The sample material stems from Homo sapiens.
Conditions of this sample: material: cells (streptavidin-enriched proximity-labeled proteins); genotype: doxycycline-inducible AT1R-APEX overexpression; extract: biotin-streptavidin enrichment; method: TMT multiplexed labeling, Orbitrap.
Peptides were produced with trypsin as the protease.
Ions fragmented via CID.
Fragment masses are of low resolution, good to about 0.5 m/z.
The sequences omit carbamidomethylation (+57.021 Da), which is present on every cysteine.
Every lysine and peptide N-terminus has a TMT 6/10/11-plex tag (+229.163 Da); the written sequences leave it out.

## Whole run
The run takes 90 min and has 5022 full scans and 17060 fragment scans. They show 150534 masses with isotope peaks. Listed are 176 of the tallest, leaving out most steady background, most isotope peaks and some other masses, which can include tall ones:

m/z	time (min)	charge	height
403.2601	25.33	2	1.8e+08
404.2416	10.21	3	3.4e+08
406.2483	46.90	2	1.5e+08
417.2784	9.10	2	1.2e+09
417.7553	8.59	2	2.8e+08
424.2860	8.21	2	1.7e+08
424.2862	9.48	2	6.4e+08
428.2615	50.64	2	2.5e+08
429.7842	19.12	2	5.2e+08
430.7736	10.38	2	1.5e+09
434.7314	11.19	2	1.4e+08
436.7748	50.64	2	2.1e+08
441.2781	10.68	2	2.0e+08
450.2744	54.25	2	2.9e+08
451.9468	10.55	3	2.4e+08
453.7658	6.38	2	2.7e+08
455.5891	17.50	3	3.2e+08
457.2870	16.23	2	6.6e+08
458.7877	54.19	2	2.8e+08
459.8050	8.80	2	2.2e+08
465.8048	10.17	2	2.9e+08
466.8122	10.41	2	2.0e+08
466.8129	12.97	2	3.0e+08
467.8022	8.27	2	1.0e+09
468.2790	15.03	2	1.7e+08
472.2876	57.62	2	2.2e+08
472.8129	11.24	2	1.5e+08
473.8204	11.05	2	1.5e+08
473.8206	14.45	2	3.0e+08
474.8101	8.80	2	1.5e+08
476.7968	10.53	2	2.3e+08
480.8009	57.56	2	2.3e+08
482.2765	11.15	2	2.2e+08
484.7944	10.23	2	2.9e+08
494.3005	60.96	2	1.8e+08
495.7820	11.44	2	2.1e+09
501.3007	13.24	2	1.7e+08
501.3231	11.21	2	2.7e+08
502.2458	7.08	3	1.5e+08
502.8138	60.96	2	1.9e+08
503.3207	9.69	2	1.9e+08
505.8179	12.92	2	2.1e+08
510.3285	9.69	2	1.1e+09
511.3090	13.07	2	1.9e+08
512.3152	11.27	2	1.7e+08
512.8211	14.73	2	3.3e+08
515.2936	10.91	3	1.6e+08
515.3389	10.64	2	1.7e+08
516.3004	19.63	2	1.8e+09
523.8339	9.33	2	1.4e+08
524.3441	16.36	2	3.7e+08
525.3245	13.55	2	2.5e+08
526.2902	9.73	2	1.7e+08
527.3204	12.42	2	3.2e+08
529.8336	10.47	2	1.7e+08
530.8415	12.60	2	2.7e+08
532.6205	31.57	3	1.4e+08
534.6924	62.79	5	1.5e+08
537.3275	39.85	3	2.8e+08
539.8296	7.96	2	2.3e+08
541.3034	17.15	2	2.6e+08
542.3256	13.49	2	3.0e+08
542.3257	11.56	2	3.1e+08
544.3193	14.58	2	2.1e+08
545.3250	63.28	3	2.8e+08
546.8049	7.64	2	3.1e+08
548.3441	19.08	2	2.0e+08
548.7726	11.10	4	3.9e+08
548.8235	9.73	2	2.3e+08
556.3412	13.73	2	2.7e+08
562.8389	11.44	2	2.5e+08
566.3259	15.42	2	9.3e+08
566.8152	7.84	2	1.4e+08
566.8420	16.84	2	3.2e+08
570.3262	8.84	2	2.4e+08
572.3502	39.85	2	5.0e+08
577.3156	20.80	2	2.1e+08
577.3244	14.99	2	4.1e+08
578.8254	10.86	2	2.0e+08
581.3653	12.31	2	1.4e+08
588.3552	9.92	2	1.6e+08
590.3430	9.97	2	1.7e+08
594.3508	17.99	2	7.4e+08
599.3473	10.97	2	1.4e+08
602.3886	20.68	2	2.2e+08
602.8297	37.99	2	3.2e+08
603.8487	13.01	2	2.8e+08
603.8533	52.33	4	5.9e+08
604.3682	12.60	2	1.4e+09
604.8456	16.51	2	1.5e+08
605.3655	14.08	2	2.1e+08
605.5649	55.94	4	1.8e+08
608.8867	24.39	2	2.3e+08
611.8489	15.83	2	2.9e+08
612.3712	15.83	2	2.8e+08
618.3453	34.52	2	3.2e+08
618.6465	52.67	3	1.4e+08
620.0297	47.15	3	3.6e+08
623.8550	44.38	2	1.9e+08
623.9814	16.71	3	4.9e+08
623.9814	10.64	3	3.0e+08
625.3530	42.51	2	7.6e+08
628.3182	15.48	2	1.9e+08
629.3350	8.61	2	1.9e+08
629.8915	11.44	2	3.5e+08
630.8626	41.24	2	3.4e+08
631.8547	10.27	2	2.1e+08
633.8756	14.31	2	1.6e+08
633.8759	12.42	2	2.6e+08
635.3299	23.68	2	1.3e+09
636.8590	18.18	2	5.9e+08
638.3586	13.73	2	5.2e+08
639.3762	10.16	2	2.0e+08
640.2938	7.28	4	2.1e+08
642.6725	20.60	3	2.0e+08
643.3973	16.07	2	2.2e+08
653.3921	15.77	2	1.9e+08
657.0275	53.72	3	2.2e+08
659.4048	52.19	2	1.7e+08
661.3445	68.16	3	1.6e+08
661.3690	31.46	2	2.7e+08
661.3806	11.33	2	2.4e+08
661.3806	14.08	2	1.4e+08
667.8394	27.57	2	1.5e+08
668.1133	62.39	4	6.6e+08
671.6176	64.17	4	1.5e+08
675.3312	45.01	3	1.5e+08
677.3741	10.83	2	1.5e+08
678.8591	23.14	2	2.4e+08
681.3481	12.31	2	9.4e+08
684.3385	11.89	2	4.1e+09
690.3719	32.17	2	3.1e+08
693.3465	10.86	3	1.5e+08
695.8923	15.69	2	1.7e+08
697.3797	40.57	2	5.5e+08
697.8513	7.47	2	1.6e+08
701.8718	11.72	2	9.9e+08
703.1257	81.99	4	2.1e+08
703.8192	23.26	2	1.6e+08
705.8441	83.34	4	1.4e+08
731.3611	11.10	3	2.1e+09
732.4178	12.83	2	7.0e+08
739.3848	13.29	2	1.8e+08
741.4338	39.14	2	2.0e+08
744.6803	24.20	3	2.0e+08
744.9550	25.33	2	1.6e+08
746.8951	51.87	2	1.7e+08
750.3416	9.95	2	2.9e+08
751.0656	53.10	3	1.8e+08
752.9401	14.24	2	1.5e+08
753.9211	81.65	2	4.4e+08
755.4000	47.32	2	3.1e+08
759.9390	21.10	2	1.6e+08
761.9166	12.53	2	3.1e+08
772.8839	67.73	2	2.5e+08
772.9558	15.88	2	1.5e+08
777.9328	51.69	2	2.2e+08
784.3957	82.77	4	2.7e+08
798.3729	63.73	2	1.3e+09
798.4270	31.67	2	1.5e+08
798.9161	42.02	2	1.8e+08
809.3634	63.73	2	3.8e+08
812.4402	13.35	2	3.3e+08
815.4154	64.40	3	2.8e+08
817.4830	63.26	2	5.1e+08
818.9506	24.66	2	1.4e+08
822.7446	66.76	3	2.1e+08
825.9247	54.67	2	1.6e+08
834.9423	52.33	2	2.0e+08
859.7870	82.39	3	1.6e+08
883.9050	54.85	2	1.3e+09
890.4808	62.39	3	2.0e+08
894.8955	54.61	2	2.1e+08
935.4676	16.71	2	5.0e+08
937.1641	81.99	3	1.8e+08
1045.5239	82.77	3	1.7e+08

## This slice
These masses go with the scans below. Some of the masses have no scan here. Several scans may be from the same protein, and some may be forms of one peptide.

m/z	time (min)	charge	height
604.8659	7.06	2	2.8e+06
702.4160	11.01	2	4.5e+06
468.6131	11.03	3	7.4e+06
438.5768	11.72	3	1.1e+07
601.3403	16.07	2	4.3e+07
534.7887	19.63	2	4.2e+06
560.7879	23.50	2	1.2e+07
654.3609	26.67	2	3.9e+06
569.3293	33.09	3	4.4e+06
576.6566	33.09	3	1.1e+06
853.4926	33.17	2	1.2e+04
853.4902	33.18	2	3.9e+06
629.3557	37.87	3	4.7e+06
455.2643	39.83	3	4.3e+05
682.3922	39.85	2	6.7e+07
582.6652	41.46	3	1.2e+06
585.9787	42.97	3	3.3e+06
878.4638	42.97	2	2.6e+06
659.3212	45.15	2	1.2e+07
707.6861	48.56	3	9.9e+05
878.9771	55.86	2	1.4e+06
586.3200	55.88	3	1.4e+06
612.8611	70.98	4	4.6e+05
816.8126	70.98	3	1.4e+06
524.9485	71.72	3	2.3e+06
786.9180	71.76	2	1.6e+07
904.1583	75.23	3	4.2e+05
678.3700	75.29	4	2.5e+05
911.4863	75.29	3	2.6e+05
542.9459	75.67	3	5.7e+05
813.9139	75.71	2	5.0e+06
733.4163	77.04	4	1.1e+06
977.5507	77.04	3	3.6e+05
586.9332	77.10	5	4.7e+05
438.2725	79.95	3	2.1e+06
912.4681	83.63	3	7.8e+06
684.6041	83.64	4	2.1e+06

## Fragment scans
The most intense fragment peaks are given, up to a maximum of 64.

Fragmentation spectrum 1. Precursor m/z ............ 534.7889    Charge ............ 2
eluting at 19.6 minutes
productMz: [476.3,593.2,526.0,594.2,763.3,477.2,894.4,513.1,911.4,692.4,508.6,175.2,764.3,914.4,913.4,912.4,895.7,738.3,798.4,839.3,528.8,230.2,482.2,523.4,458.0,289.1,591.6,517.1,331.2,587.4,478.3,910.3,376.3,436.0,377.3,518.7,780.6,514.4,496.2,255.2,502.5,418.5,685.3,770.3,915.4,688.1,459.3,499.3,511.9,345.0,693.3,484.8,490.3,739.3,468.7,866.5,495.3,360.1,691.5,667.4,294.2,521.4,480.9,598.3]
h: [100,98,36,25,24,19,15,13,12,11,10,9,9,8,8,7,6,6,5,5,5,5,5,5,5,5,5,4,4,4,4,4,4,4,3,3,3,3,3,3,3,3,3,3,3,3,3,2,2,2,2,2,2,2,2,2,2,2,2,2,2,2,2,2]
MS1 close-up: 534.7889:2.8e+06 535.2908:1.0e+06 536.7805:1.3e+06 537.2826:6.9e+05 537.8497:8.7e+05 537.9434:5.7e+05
Candidates, best first: {"TFDVAMR": 0.99}
Source protein: Pyruvate carboxylase, mitochondrial (PC, P11498)
What each peak is: y1+ 175.2, y4+ 476.3, y6+ 738.3, b1+ 331.2, b3+ 593.2, b4+ 692.4, b5+ 763.3, b6+ 894.4, y2-NH3+ 289.1, y3-NH3+ 360.1, precursor-H2O++ 526.0, y4+ isotope 477.2, b3+ isotope 594.2, b4+ isotope 693.3, y6+ isotope 739.3, b5+ isotope 764.3

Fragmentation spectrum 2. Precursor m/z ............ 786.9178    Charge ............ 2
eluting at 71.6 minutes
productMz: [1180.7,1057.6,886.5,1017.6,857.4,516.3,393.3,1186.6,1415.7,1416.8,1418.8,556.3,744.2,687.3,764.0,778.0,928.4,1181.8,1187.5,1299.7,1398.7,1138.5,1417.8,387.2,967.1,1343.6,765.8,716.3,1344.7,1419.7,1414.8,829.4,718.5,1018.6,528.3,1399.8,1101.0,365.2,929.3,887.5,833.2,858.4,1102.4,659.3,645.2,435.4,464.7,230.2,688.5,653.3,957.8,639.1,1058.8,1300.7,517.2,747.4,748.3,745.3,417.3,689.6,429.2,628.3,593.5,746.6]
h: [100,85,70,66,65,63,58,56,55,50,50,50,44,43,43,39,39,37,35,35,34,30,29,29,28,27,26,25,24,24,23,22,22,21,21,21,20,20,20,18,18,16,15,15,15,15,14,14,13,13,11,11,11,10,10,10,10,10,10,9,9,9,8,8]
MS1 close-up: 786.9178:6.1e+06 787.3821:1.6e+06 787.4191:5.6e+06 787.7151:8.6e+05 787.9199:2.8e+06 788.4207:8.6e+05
Candidates, best first: {"YYMGLAEELVR": 0.99}
Source protein: Pyruvate carboxylase, mitochondrial (PC, P11498)
What each peak is: y3+ 387.2, y4+ 516.3, y8+ 886.5, y9+ 1017.6, y10+ 1180.7, b1+ 393.3, b2+ 556.3, b3+ 687.3, b4+ 744.2, b5+ 857.4, b6+ 928.4, b7+ 1057.6, b8+ 1186.6, b9+ 1299.7, b10+ 1398.7, a1+ 365.2, a2+ 528.3, a3+ 659.3, y6+ or a4+ 716.3, y7+ or a5+ 829.4, precursor-H2O++ 778.0, y4+ isotope 517.2, b3+ isotope 688.5, b4+ isotope 745.3, b5+ isotope 858.4, y8+ isotope 887.5, b6+ isotope 929.3, y9+ isotope 1018.6, b7+ isotope 1058.8, y10+ isotope 1181.8, b8+ isotope 1187.5, b9+ isotope 1300.7, b10+ isotope 1399.8

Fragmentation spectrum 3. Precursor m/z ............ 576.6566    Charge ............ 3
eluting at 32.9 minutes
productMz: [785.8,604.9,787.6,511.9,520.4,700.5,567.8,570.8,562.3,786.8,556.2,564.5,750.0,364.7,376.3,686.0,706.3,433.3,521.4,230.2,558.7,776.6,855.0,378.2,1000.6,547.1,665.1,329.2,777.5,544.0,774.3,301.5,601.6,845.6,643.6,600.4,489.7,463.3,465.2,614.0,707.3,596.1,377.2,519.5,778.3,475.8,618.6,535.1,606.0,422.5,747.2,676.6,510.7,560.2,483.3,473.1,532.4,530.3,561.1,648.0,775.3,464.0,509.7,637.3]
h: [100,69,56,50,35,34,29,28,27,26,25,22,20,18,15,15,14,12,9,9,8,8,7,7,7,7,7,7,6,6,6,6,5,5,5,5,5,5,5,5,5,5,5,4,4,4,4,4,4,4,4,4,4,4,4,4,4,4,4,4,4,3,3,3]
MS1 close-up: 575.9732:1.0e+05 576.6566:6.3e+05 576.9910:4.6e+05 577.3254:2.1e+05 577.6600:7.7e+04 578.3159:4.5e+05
Candidates, best first: {"VATVLATDADSGK and a sodium ion in place of a proton (+21.982 Da), position not fixed by the fragments": 0.90}
Source protein: Protocadherin-7 (PCDH7, O60245)
What each peak is: y1+ 376.3, y2+ 433.3, y3+ 520.4, y5++ 364.7, y11++ 665.1, y12++ 700.5, b4+ 600.4, b8+ 1000.6, b10++ 604.9, b3-H2O+ 483.3, y9-H2O++ or y9-NH3++ 556.2, precursor-H2O+++ 570.8, y1+ isotope 377.2, y3+ isotope 521.4

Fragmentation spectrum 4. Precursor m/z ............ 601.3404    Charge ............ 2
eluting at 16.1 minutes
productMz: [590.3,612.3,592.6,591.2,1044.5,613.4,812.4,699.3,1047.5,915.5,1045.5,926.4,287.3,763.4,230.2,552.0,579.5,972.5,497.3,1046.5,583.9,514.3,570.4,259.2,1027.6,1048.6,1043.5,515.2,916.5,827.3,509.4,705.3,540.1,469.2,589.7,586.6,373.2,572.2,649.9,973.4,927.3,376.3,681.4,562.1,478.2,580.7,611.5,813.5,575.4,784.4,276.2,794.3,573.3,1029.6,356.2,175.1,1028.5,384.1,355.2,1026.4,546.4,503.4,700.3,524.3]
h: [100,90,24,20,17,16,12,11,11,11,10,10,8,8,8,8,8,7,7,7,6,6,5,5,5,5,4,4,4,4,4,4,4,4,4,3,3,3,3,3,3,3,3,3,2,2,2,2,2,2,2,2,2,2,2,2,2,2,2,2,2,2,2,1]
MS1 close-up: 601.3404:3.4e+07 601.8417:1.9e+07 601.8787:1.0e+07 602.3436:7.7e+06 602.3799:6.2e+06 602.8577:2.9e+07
Candidates, best first: {"GPLDSLNTR": 0.99}
Source protein: Pyruvate carboxylase, mitochondrial (PC, P11498)
What each peak is: y1+ 175.1, y2+ 276.2, y5+ 590.3, y6+ 705.3, y8+ 915.5, b1+ 287.3, b3+ 497.3, b4+ 612.3, b5+ 699.3, b6+ 812.4, b7+ 926.4, b8+ 1027.6, y3-NH3+ 373.2, b5-H2O+ 681.4, a1+ 259.2, a2+ 356.2, a3+ 469.2, precursor-H2O++ 592.6, y5+ isotope 591.2, b4+ isotope 613.4, b5+ isotope 700.3, b6+ isotope 813.5, y8+ isotope 916.5, b7+ isotope 927.3, b8+ isotope 1028.5

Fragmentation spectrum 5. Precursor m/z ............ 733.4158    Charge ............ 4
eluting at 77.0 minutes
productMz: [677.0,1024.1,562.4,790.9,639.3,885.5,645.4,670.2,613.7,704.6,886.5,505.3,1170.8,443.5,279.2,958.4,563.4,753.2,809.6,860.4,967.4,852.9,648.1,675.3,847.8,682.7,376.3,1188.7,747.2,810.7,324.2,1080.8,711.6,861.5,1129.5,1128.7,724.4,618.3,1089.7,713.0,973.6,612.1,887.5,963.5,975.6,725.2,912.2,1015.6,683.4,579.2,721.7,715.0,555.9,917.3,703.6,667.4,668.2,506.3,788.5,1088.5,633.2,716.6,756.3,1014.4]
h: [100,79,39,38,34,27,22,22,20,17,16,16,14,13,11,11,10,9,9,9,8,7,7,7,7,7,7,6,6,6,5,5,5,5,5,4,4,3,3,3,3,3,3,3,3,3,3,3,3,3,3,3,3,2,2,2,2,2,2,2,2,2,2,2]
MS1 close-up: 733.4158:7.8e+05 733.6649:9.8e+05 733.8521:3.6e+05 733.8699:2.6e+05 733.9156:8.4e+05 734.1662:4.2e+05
Candidates, best first: {"VHPAEPFTGELPAQQTLPILGEK": 0.99}
Source protein: Acetyl-CoA carboxylase 2 (ACACB, O00763)
What each peak is: y1+ 376.3, y2+ 505.3, y3+ 562.4, y4+ 675.3, y6+ 885.5, y6++ 443.5, y15++ 912.2, b6+ 860.4, b11++ 704.6, b12++ 753.2, b19++ 1128.7, b16-H2O++ or b16-NH3++ 958.4, y2+ isotope 506.3, b6+ isotope 861.5, y6+ isotope 886.5

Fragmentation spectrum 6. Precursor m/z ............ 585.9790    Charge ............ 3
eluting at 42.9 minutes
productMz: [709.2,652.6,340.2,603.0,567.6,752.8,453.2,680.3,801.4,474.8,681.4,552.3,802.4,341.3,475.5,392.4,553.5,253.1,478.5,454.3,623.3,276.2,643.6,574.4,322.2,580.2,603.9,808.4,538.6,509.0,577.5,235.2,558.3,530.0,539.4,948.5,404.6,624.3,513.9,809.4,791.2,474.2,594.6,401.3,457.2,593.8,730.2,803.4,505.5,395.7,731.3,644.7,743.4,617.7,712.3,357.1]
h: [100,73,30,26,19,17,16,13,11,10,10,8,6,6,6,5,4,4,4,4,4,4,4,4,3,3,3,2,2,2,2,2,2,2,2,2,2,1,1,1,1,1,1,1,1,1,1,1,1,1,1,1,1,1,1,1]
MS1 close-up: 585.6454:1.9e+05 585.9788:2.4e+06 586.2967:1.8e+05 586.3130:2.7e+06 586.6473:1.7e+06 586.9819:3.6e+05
Candidates, best first: {"LDNASAFQGAVISPH": 0.99}
Source protein: Pyruvate carboxylase, mitochondrial (PC, P11498)
What each peak is: y2+ 253.1, y3+ 340.2, y4+ 453.2, y5+ 552.3, y6+ 623.3, y7+ 680.3, y8+ 808.4, y9++ 478.5, b6+ 801.4, b7+ 948.5, b7++ 474.8, b9++ 567.6, b10++ 603.0, b11++ 652.6, b12++ 709.2, b13++ 752.8, y2-H2O+ 235.2, b9-H2O++ 558.3, y4+ isotope 454.3, y6+ isotope 624.3, b6+ isotope 802.4, y8+ isotope 809.4

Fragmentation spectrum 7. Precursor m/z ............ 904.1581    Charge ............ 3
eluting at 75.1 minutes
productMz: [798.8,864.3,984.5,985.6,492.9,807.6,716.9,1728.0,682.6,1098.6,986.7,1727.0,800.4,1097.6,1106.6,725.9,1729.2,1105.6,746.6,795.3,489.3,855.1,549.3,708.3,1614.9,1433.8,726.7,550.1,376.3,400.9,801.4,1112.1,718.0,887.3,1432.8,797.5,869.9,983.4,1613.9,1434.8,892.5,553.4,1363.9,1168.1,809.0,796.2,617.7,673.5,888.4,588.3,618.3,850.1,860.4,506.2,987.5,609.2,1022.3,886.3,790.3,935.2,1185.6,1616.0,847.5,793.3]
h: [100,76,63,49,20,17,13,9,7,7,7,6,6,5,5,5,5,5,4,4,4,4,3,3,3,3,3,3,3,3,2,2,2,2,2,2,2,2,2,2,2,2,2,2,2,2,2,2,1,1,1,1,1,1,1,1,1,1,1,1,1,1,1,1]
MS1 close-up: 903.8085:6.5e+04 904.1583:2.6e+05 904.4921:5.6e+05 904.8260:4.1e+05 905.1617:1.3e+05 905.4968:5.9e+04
Candidates, best first: {"LYTTSPNVEESYLPSPDVLK": 0.99}
Source protein: Inactive phospholipase C-like protein 2 (PLCL2, Q9UPR0)
What each peak is: y1+ 376.3, y2+ 489.3, y5+ 800.4, y5++ 400.9, y7+ 984.5, y7++ 492.9, y8+ 1097.6, y8++ 549.3, b2+ 506.2, b4+ 708.3, b5+ 795.3, b8+ 1105.6, b10++ 682.6, b11++ 725.9, b12++ 807.6, b13+ 1727.0, b13++ 864.3, b11-H2O++ 716.9, b12-H2O++ 798.8, b5+ isotope 796.2, y5+ isotope 801.4, y7+ isotope 985.6

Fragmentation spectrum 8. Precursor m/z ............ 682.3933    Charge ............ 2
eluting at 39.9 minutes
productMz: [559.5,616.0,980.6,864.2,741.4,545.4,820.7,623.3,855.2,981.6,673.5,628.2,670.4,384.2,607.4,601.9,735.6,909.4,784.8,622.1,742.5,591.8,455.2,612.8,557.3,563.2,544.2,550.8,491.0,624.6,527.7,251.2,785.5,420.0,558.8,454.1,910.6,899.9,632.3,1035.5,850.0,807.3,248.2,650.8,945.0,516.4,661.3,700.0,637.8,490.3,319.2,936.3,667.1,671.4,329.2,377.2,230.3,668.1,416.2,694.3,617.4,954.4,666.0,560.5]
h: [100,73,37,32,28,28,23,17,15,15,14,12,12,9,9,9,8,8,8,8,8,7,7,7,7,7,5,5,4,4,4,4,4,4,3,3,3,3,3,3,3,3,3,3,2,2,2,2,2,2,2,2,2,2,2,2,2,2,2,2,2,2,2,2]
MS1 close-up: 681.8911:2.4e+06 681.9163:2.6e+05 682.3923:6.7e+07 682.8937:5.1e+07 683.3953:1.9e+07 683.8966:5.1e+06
Candidates, best first: {"VVEIAPAAHLD": 0.99}
Source protein: Pyruvate carboxylase, mitochondrial (PC, P11498)
What each peak is: y3+ 384.2, y4+ 455.2, y6+ 623.3, y10+ 1035.5, b1+ 329.2, b3+ 557.3, b4+ 670.4, b5+ 741.4, b7+ 909.4, b8+ 980.6, b9++ 559.5, b10++ 616.0, precursor-H2O++ 673.5, b4+ isotope 671.4, b5+ isotope 742.5, b7+ isotope 910.6, b8+ isotope 981.6

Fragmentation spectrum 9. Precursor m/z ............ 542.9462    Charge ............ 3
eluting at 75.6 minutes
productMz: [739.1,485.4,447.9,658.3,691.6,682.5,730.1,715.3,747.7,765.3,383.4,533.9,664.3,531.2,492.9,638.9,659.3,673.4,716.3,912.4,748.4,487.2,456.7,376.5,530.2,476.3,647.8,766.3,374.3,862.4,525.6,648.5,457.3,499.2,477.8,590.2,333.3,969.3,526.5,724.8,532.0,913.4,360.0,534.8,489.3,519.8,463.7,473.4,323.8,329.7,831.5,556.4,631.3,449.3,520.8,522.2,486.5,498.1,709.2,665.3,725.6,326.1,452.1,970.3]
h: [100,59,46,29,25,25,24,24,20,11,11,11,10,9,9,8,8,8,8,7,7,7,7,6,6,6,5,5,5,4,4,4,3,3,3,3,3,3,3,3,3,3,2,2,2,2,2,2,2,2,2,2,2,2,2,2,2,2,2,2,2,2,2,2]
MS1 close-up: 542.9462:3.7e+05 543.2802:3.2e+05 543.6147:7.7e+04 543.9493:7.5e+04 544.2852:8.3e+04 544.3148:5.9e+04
Candidates, best first: {"DFTATFGPLDSLN": 0.99}
Source protein: Pyruvate carboxylase, mitochondrial (PC, P11498)
What each peak is: y6+ 658.3, y7+ 715.3, y8+ 862.4, b4+ 664.3, b5+ 765.3, b5++ 383.4, b6+ 912.4, b6++ 456.7, b7+ 969.3, b7++ 485.4, b8++ 533.9, b9++ 590.2, b10++ 647.8, b11++ 691.6, b12++ 747.7, b6-H2O++ 447.9, b10-H2O++ 638.9, b11-H2O++ 682.5, b12-H2O++ 739.1, y6+ isotope 659.3, b4+ isotope 665.3, y7+ isotope 716.3, b5+ isotope 766.3, b6+ isotope 913.4, b7+ isotope 970.3

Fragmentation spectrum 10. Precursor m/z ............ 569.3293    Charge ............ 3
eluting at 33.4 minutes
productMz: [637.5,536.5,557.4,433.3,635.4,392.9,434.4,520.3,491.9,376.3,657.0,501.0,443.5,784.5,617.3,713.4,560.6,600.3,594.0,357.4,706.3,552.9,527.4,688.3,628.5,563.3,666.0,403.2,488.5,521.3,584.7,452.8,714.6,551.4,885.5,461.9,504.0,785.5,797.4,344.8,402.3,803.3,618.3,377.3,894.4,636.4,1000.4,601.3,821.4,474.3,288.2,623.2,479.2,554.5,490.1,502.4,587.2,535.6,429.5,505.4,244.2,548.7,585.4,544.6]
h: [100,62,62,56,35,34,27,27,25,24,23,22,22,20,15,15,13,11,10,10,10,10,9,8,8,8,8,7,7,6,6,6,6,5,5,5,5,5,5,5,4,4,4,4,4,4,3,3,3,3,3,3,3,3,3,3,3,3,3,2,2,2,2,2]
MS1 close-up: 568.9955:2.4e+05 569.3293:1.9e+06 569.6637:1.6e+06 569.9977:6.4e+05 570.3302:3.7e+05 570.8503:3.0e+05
Relative to scan 3, this peptide measures about 21.98 Da lighter. The peaks in common include scan 3's b4+, y1+, y2+ and y3+. Shifted by that mass, divided by the ion's charge: scan 3's b10++ to 594.0.
Candidates, best first: {"VATVLATDADSGK": 0.99}
Source protein: Protocadherin-7 (PCDH7, O60245)
What each peak is: y1+ 376.3, y2+ 433.3, y3+ 520.3, y4+ 635.4, y5+ 706.3, y6+ 821.4, y7++ 461.9, b4+ 600.3, b5+ 713.4, b5++ 357.4, b6+ 784.5, b6++ 392.9, b7+ 885.5, b7++ 443.5, b8++ 501.0, b9++ 536.5, b10++ 594.0, b11++ 637.5, y4-H2O+ 617.3, y5-H2O+ 688.3, b8-H2O++ 491.9, b9-H2O++ 527.4, b12-H2O++ 657.0, y1+ isotope 377.3, y3+ isotope 521.3, b4+ isotope 601.3, y4+ isotope 636.4, b5+ isotope 714.6, b6+ isotope 785.5

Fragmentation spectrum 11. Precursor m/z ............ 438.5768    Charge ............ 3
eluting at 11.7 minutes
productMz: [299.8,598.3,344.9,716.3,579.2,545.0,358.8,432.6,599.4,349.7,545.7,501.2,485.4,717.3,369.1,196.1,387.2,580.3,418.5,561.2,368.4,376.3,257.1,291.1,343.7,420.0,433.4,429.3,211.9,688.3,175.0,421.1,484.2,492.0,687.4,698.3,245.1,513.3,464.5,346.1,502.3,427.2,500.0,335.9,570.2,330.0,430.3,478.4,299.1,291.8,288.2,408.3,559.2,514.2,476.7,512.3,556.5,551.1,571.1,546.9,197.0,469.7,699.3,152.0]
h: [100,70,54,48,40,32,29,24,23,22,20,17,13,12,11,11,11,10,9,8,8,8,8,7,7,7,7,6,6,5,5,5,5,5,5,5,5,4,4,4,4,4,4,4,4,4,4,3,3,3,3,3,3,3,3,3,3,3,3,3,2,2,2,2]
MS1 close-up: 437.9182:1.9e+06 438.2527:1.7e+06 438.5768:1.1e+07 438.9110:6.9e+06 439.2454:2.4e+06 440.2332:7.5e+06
Candidates, best first: {"DFSHPNVIR": 0.99}
Source protein: Tyrosine-protein kinase Mer (MERTK, Q12866)
What each peak is: y1+ 175.0, y2+ 288.2, y3+ 387.2, y4+ 501.2, y5+ 598.3, y5++ 299.8, y6++ 368.4, y8++ 485.4, b3+ 579.2, b4+ 716.3, b4++ 358.8, b4-H2O+ 698.3, b4-H2O++ 349.7, b3-H2O+ or b8-H2O++ 561.2, precursor-H2O+++ 432.6, y4+ isotope 502.3, b3+ isotope 580.3, y5+ isotope 599.4, b4-H2O+ isotope 699.3, b4+ isotope 717.3

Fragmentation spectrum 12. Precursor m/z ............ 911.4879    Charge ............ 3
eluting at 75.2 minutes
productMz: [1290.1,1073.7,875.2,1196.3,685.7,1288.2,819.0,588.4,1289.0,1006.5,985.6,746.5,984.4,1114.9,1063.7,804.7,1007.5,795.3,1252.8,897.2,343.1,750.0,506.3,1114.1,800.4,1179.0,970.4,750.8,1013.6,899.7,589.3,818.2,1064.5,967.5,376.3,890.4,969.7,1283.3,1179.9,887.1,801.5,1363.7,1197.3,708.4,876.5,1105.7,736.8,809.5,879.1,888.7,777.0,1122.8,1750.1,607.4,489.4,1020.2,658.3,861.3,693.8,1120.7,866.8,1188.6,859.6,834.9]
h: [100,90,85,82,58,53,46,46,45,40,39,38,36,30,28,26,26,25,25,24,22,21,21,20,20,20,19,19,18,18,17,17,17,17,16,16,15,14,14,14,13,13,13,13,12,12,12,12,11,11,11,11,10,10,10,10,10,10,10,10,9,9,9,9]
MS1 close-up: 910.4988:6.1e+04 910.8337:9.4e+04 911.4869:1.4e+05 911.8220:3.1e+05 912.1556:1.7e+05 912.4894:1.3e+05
Against scan 7, the neutral mass is about 21.99 Da heavier. Recurring here: that scan's b2+, b4+, b5+, y1+, y5+ and y7+. Shifted by that mass, divided by the ion's charge: scan 7's b10++ to 693.8, b11++ to 736.8, b13++ to 875.2.
Candidates, best first: {"LYTTSPNVEESYLPSPDVLK and a sodium ion in place of a proton (+21.982 Da), position not fixed by the fragments": 0.90}
Source protein: Inactive phospholipase C-like protein 2 (PLCL2, Q9UPR0)
What each peak is: y1+ 376.3, y3+ 588.4, y5+ 800.4, y7+ 984.4, y11++ 750.0, y15++ 969.7, y17++ 1063.7, y18++ 1114.1, b1+ 343.1, b2+ 506.3, b3+ 607.4, b4+ 708.4, b5+ 795.3, b7+ 1006.5, b10++ 693.8, b11++ 736.8, b13++ 875.2, b18++ 1122.8, b19++ 1179.0, b12-H2O++ 809.5, y7-NH3+ or b15++ 967.5, b8+ or y18-NH3++ 1105.7, y5+ isotope 801.5, b7+ isotope 1007.5

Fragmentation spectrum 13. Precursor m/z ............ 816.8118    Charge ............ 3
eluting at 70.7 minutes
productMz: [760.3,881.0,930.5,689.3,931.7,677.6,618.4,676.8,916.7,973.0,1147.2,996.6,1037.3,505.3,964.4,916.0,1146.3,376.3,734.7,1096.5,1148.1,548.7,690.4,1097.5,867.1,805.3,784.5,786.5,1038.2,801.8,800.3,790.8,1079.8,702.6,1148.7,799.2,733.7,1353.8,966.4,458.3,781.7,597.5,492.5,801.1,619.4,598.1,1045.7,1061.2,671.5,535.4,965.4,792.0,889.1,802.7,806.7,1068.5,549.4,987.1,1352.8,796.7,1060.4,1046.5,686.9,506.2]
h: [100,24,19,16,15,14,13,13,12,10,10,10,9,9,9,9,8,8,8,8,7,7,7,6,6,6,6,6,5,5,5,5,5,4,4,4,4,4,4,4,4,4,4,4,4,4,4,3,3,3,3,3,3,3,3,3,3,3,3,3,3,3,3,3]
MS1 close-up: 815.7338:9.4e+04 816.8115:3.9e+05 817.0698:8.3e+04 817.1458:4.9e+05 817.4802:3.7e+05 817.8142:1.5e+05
Candidates, best first: {"VEGRPGASLPPLDLQALEK": 0.99}
Source protein: Pyruvate carboxylase, mitochondrial (PC, P11498)
What each peak is: y1+ 376.3, y2+ 505.3, y3+ 618.4, y4+ 689.3, y6+ 930.5, y10+ 1352.8, y10++ 676.8, b2+ 458.3, b9+ 1096.5, b10++ 597.5, b13++ 760.3, b16++ 916.0, b17++ 973.0, b18++ 1037.3, b8-NH3+ 966.4, y2+ isotope 506.2, y3+ isotope 619.4, y4+ isotope 690.4, b9+ isotope 1097.5

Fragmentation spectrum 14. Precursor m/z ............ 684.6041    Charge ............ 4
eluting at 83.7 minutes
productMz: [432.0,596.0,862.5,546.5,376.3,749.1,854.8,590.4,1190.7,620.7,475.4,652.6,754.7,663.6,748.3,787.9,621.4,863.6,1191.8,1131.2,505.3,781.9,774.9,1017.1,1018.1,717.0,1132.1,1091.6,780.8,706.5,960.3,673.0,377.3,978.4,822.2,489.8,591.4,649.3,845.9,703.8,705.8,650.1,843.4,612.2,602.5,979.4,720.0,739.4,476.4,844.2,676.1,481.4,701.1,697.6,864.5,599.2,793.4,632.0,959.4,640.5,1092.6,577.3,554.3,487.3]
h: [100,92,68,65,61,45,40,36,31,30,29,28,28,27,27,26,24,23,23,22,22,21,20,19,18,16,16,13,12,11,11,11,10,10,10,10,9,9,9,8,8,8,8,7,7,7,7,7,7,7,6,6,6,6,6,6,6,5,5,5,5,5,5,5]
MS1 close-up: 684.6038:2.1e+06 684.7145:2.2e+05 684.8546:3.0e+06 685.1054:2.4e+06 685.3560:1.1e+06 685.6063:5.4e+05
Candidates, best first: {"EAFTDADNFGIQFPLDLDVK with a sodium ion in place of a proton (+21.982 Da); the site is not settled": 0.90}
Source protein: Phospholipid scramblase 1 (PLSCR1, O15162)
What each peak is: y1+ 376.3, y2+ 475.4, y3+ 590.4, y9++ 663.6, y10++ 720.0, y11++ 748.3, y12++ 822.2, b3+ 577.3, b5+ 793.4, b10++ 649.3, b11++ 705.8, b13++ 843.4, b16++ 1017.1, b18++ 1131.2, b10-H2O++ 640.5, y1+ isotope 377.3, y2+ isotope 476.4, y3+ isotope 591.4

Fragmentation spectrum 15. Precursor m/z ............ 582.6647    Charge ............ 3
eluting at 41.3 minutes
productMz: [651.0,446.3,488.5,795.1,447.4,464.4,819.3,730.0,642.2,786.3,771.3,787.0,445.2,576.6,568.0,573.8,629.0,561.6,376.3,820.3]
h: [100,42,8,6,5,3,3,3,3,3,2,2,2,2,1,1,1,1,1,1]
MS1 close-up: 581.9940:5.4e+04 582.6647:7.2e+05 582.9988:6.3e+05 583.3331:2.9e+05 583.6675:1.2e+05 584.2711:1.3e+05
Candidates, best first: {"TDPLDRPTFSVLR": 0.90}
Source protein: Tyrosine-protein kinase Mer (MERTK, Q12866)
What each peak is: y7+ 819.3, y8++ 488.5, y11++ 651.0, b2+ 446.3, b5+ 771.3, b6++ 464.4, b11++ 730.0, b12++ 786.3, b2+ isotope 447.4, y7+ isotope 820.3

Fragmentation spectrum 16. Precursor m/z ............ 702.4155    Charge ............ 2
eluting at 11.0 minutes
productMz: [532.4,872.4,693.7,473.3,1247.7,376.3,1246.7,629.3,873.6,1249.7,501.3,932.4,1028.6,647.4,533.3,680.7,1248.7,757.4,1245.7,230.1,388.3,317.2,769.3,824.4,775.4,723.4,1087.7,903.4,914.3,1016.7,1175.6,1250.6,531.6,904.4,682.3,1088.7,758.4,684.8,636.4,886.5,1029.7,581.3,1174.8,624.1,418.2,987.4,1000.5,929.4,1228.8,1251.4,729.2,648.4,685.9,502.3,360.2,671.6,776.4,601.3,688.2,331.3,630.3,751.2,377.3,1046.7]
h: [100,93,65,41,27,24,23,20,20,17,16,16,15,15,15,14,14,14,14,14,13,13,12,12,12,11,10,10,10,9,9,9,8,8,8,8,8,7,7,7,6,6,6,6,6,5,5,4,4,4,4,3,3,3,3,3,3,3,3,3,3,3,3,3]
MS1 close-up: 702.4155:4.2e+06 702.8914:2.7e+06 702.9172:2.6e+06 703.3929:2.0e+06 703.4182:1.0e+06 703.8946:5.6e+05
Candidates, best first: {"SALQQDGVK": 0.99}
Source protein: Rho-related GTP-binding protein RhoG (RHOG, P84095)
What each peak is: y1+ 376.3, y3+ 532.4, y4+ 647.4, y5+ 775.4, y6+ 903.4, y7+ 1016.7, y8+ 1087.7, b1+ 317.2, b2+ 388.3, b3+ 501.3, b4+ 629.3, b5+ 757.4, b6+ 872.4, b7+ 929.4, b8+ 1028.6, y6-NH3+ 886.5, a2+ 360.2, a3+ 473.3, a4+ 601.3, a8+ 1000.5, precursor-H2O++ 693.7, y1+ isotope 377.3, b3+ isotope 502.3, y3+ isotope 533.3, y4+ isotope 648.4, y5+ isotope 776.4, b6+ isotope 873.6, b8+ isotope 1029.7, y8+ isotope 1088.7

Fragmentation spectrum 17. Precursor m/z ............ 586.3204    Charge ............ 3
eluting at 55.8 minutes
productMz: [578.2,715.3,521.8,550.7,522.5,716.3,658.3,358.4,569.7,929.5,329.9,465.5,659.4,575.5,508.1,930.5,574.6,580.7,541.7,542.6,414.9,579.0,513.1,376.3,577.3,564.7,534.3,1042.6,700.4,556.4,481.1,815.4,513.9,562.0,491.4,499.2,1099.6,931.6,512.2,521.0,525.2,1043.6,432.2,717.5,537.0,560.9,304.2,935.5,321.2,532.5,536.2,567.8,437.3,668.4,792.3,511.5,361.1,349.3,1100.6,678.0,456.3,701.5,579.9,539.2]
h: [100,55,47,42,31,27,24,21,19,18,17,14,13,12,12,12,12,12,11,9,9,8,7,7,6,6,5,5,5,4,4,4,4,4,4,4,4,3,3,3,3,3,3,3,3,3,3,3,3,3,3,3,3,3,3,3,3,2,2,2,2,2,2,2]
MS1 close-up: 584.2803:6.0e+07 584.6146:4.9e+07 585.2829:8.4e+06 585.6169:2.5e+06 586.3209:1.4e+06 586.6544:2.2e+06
Candidates, best first: {"LIIMDNLGPEQER": 0.99}
Source protein: Signal-induced proliferation-associated 1-like protein 3 (SIPA1L3, O60292)
What each peak is: y2+ 304.2, y3+ 432.2, y5+ 658.3, y5++ 329.9, y6+ 715.3, y6++ 358.4, y7++ 414.9, b4+ 700.4, b5+ 815.4, b6+ 929.5, b6++ 465.5, b7+ 1042.6, b7++ 521.8, b8+ 1099.6, b8++ 550.7, y5+ isotope 659.4, b4+ isotope 701.5, y6+ isotope 716.3, b6+ isotope 930.5, b7+ isotope 1043.6, b8+ isotope 1100.6

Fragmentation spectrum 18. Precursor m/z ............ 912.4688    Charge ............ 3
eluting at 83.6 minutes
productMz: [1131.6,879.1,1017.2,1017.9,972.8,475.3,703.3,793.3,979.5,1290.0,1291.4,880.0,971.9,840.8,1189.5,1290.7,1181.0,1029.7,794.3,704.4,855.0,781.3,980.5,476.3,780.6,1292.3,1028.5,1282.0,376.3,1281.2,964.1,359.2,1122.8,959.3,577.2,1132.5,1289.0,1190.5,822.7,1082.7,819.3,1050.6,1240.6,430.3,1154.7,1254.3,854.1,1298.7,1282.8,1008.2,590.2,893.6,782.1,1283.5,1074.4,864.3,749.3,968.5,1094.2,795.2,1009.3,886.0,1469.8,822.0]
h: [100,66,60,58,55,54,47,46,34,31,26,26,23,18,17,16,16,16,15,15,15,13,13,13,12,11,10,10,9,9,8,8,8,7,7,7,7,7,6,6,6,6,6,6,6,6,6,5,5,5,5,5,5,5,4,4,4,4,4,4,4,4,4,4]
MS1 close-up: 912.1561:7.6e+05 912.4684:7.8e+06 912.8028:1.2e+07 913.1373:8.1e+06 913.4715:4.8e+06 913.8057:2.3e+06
The same neutral mass as scan 14, at another charge and at about the same time. Recurring here: that scan's b3+, b5+, b16++, y1+, y2+, y3+ and y12++.
Candidates, best first: {"EAFTDADNFGIQFPLDLDVK + a sodium ion in place of a proton (+21.982 Da) (site open)": 0.90}
Source protein: Phospholipid scramblase 1 (PLSCR1, O15162)
What each peak is: y1+ 376.3, y2+ 475.3, y3+ 590.2, y4+ 703.3, y7+ 1050.6, y12++ 822.0, y13++ 879.1, y15++ 971.9, y16++ 1029.7, y19++ 1189.5, b1+ 359.2, b2+ 430.3, b3+ 577.2, b5+ 793.3, b6+ 864.3, b7+ 979.5, b9+ 1240.6, b16++ 1017.2, y2+ isotope 476.3, y4+ isotope 704.4, b5+ isotope 794.3, b7+ isotope 980.5

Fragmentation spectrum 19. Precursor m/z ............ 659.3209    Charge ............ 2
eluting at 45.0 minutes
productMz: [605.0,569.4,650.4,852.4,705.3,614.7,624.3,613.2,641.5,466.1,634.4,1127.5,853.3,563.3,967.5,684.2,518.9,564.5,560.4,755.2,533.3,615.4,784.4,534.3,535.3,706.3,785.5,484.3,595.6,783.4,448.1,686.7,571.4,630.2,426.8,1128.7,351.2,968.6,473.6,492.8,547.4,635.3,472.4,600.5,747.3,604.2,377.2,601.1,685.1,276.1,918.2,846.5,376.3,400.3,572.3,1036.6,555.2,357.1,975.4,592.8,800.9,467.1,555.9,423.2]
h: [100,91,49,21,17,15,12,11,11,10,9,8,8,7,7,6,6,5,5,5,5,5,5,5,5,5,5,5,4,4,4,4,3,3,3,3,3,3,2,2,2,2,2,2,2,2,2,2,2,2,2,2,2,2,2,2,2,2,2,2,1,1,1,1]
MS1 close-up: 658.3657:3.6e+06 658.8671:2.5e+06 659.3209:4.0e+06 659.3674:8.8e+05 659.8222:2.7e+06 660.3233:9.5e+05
Candidates, best first: {"GLYAAFDCTA": 0.99}
Source protein: Pyruvate carboxylase, mitochondrial (PC, P11498)
What each peak is: y3+ 351.2, y4+ 466.1, y5+ 613.2, y6+ 684.2, y7+ 755.2, b3+ 563.3, b4+ 634.4, b5+ 705.3, b6+ 852.4, b7+ 967.5, b8+ 1127.5, y4-H2O+ 448.1, precursor-H2O++ 650.4, y4+ isotope 467.1, b4+ isotope 635.3, y6+ isotope 685.1, b5+ isotope 706.3, b6+ isotope 853.3, b7+ isotope 968.6, b8+ isotope 1128.7

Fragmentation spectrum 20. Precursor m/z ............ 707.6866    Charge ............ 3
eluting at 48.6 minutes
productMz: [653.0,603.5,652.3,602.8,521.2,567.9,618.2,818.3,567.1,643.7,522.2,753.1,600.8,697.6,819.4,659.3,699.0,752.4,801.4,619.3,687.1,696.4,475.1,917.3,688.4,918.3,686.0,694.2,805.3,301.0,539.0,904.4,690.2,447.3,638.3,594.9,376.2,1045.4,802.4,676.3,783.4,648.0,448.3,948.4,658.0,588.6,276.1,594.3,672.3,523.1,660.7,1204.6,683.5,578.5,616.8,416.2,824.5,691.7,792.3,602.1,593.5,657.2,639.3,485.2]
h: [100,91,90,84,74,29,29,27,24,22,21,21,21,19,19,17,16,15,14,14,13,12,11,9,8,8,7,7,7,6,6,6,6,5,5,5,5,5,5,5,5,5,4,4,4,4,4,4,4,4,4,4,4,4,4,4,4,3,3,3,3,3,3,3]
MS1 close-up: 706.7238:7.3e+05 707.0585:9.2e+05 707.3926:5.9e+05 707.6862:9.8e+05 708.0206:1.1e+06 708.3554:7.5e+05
Against scan 6, the neutral mass is about 365.12 Da heavier. Recurring here: that scan's b6+, b7+, b9++, b10++, b11++ and b13++. Shifted by that mass, divided by the ion's charge: that scan's y2+ to 618.2 (y5+ here), y4+ to 818.3 (y7+ here), y5+ to 917.3 (y8+ here), y7+ to 1045.4 (y10+ here), y9++ to 660.7 (y12++ here).
Candidates, best first: {"LDNASAFQGAVISPHYDS": 0.99}
Source protein: Pyruvate carboxylase, mitochondrial (PC, P11498)
What each peak is: y4+ 521.2, y5+ 618.2, y7+ 818.3, y8+ 917.3, y10+ 1045.4, y12++ 660.7, y13++ 696.4, b6+ 801.4, b7+ 948.4, b9++ 567.1, b10+ 1204.6, b10++ 602.8, b11++ 652.3, b13++ 752.4, b6-H2O+ 783.4, y4+ isotope 522.2, y5+ isotope 619.3, b6+ isotope 802.4

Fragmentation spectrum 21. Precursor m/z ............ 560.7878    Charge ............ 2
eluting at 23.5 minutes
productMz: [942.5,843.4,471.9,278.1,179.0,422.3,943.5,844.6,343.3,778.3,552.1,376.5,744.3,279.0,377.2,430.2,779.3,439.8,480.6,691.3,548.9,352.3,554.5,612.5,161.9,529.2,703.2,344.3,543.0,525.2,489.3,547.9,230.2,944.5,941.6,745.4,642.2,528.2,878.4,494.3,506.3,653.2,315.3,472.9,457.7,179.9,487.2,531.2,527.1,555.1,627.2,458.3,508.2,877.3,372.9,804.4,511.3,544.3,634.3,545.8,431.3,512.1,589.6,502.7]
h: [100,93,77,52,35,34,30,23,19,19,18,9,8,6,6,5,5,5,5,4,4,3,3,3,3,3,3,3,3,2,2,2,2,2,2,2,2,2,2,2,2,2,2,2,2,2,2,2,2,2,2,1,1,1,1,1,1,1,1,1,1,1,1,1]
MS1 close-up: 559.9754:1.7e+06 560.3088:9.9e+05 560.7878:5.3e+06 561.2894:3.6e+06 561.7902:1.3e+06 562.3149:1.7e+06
Candidates, best first: {"ISGPCVVC": 0.99}
Source protein: Phospholipid scramblase 1 (PLSCR1, O15162)
What each peak is: y1+ 179.0, y2+ 278.1, y3+ 377.2, y6+ 691.3, y7+ 778.3, b1+ 343.3, b2+ 430.2, b5+ 744.3, b6+ 843.4, b7+ 942.5, b2+ isotope 431.3, b5+ isotope 745.4, y7+ isotope 779.3, b6+ isotope 844.6, b7+ isotope 943.5

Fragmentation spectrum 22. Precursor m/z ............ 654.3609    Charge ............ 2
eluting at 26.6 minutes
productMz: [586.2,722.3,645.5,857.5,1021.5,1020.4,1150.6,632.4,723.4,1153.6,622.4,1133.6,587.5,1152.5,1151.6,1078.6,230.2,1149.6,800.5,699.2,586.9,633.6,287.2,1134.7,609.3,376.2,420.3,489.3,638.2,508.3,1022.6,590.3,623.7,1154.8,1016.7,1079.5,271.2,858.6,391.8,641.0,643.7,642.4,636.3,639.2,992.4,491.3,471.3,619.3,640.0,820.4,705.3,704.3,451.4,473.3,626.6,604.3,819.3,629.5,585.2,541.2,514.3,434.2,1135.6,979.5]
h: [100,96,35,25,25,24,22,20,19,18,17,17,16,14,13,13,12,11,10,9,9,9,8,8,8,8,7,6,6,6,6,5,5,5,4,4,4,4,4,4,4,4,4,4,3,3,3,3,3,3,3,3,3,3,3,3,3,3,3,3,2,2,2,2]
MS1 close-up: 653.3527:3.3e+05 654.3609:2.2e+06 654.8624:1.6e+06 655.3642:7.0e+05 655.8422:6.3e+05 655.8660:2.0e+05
Candidates, best first: {"GPSDITGYIR": 0.99}
Source protein: Inactive phospholipase C-like protein 2 (PLCL2, Q9UPR0)
What each peak is: y4+ 508.3, y5+ 609.3, y6+ 722.3, y9+ 1021.5, b1+ 287.2, b3+ 471.3, b4+ 586.2, b5+ 699.2, b6+ 800.5, b7+ 857.5, b8+ 1020.4, b9+ 1133.6, y3-NH3+ 434.2, y6-H2O+ 704.3, y6-NH3+ 705.3, y7-H2O+ 819.3, y7-NH3+ 820.4, precursor-H2O++ 645.5, y6+ isotope 723.4, b7+ isotope 858.6, y9+ isotope 1022.6, b9+ isotope 1134.7

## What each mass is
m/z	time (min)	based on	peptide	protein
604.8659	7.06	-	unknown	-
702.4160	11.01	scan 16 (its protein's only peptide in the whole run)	SALQQDGVK	RHOG (rests on one peptide)
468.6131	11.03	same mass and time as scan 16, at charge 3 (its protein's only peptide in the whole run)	SALQQDGVK	RHOG (rests on one peptide)
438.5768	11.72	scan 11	DFSHPNVIR	MERTK
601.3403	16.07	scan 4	GPLDSLNTR	PC
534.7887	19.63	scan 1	TFDVAMR	PC
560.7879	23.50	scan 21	ISGPCVVC	PLSCR1
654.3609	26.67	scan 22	GPSDITGYIR	PLCL2
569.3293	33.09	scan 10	VATVLATDADSGK	PCDH7
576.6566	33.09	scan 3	VATVLATDADSGK with a sodium ion in place of a proton (+21.982 Da); the site is not settled	PCDH7
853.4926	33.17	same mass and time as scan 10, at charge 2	VATVLATDADSGK	PCDH7
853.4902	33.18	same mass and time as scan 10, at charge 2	VATVLATDADSGK	PCDH7
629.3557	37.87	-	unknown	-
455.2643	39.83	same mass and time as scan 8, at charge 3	VVEIAPAAHLD	PC
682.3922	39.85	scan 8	VVEIAPAAHLD	PC
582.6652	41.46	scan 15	TDPLDRPTFSVLR	MERTK
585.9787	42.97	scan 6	LDNASAFQGAVISPH	PC
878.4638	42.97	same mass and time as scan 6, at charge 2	LDNASAFQGAVISPH	PC
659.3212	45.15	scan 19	GLYAAFDCTA	PC
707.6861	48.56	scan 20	LDNASAFQGAVISPHYDS	PC
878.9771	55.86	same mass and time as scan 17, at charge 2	LIIMDNLGPEQER	SIPA1L3
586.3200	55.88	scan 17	LIIMDNLGPEQER	SIPA1L3
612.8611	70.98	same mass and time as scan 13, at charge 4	VEGRPGASLPPLDLQALEK	PC
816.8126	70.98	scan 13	VEGRPGASLPPLDLQALEK	PC
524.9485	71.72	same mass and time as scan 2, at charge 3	YYMGLAEELVR	PC
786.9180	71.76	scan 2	YYMGLAEELVR	PC
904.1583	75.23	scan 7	LYTTSPNVEESYLPSPDVLK	PLCL2
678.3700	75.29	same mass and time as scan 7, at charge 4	LYTTSPNVEESYLPSPDVLK	PLCL2
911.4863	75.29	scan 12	LYTTSPNVEESYLPSPDVLK with a sodium ion in place of a proton (+21.982 Da); the site is not settled	PLCL2
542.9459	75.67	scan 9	DFTATFGPLDSLN	PC
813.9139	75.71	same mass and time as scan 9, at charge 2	DFTATFGPLDSLN	PC
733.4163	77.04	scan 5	VHPAEPFTGELPAQQTLPILGEK	ACACB
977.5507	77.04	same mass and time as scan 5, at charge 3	VHPAEPFTGELPAQQTLPILGEK	ACACB
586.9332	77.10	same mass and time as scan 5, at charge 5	VHPAEPFTGELPAQQTLPILGEK	ACACB
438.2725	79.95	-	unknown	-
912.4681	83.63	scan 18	EAFTDADNFGIQFPLDLDVK with a sodium ion in place of a proton (+21.982 Da) (unlocalised)	PLSCR1
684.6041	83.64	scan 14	EAFTDADNFGIQFPLDLDVK with a sodium ion in place of a proton (+21.982 Da) (unlocalised)	PLSCR1

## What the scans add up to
- Scans 1, 2, 4, 6, 8, 9, 13, 19 and 20: 9 peptides of Pyruvate carboxylase, mitochondrial (PC, P11498). These scans cover residues 274-284, 407-424, 611-617, 722-732, 843-852, 974-992 and 1022-1036 of its 1178 residues.
- Scans 7, 12 and 22: 2 peptides of Inactive phospholipase C-like protein 2 (PLCL2, Q9UPR0). These scans cover residues 452-461 and 543-562 of its 1127 residues.
- Scans 11 and 15: 2 peptides of Tyrosine-protein kinase Mer (MERTK, Q12866). These scans cover residues 643-651 and 839-851 of its 999 residues.
- Scans 14, 18 and 21: 2 peptides of Phospholipid scramblase 1 (PLSCR1, O15162). These scans cover residues 230-237 and 269-288 of its 318 residues.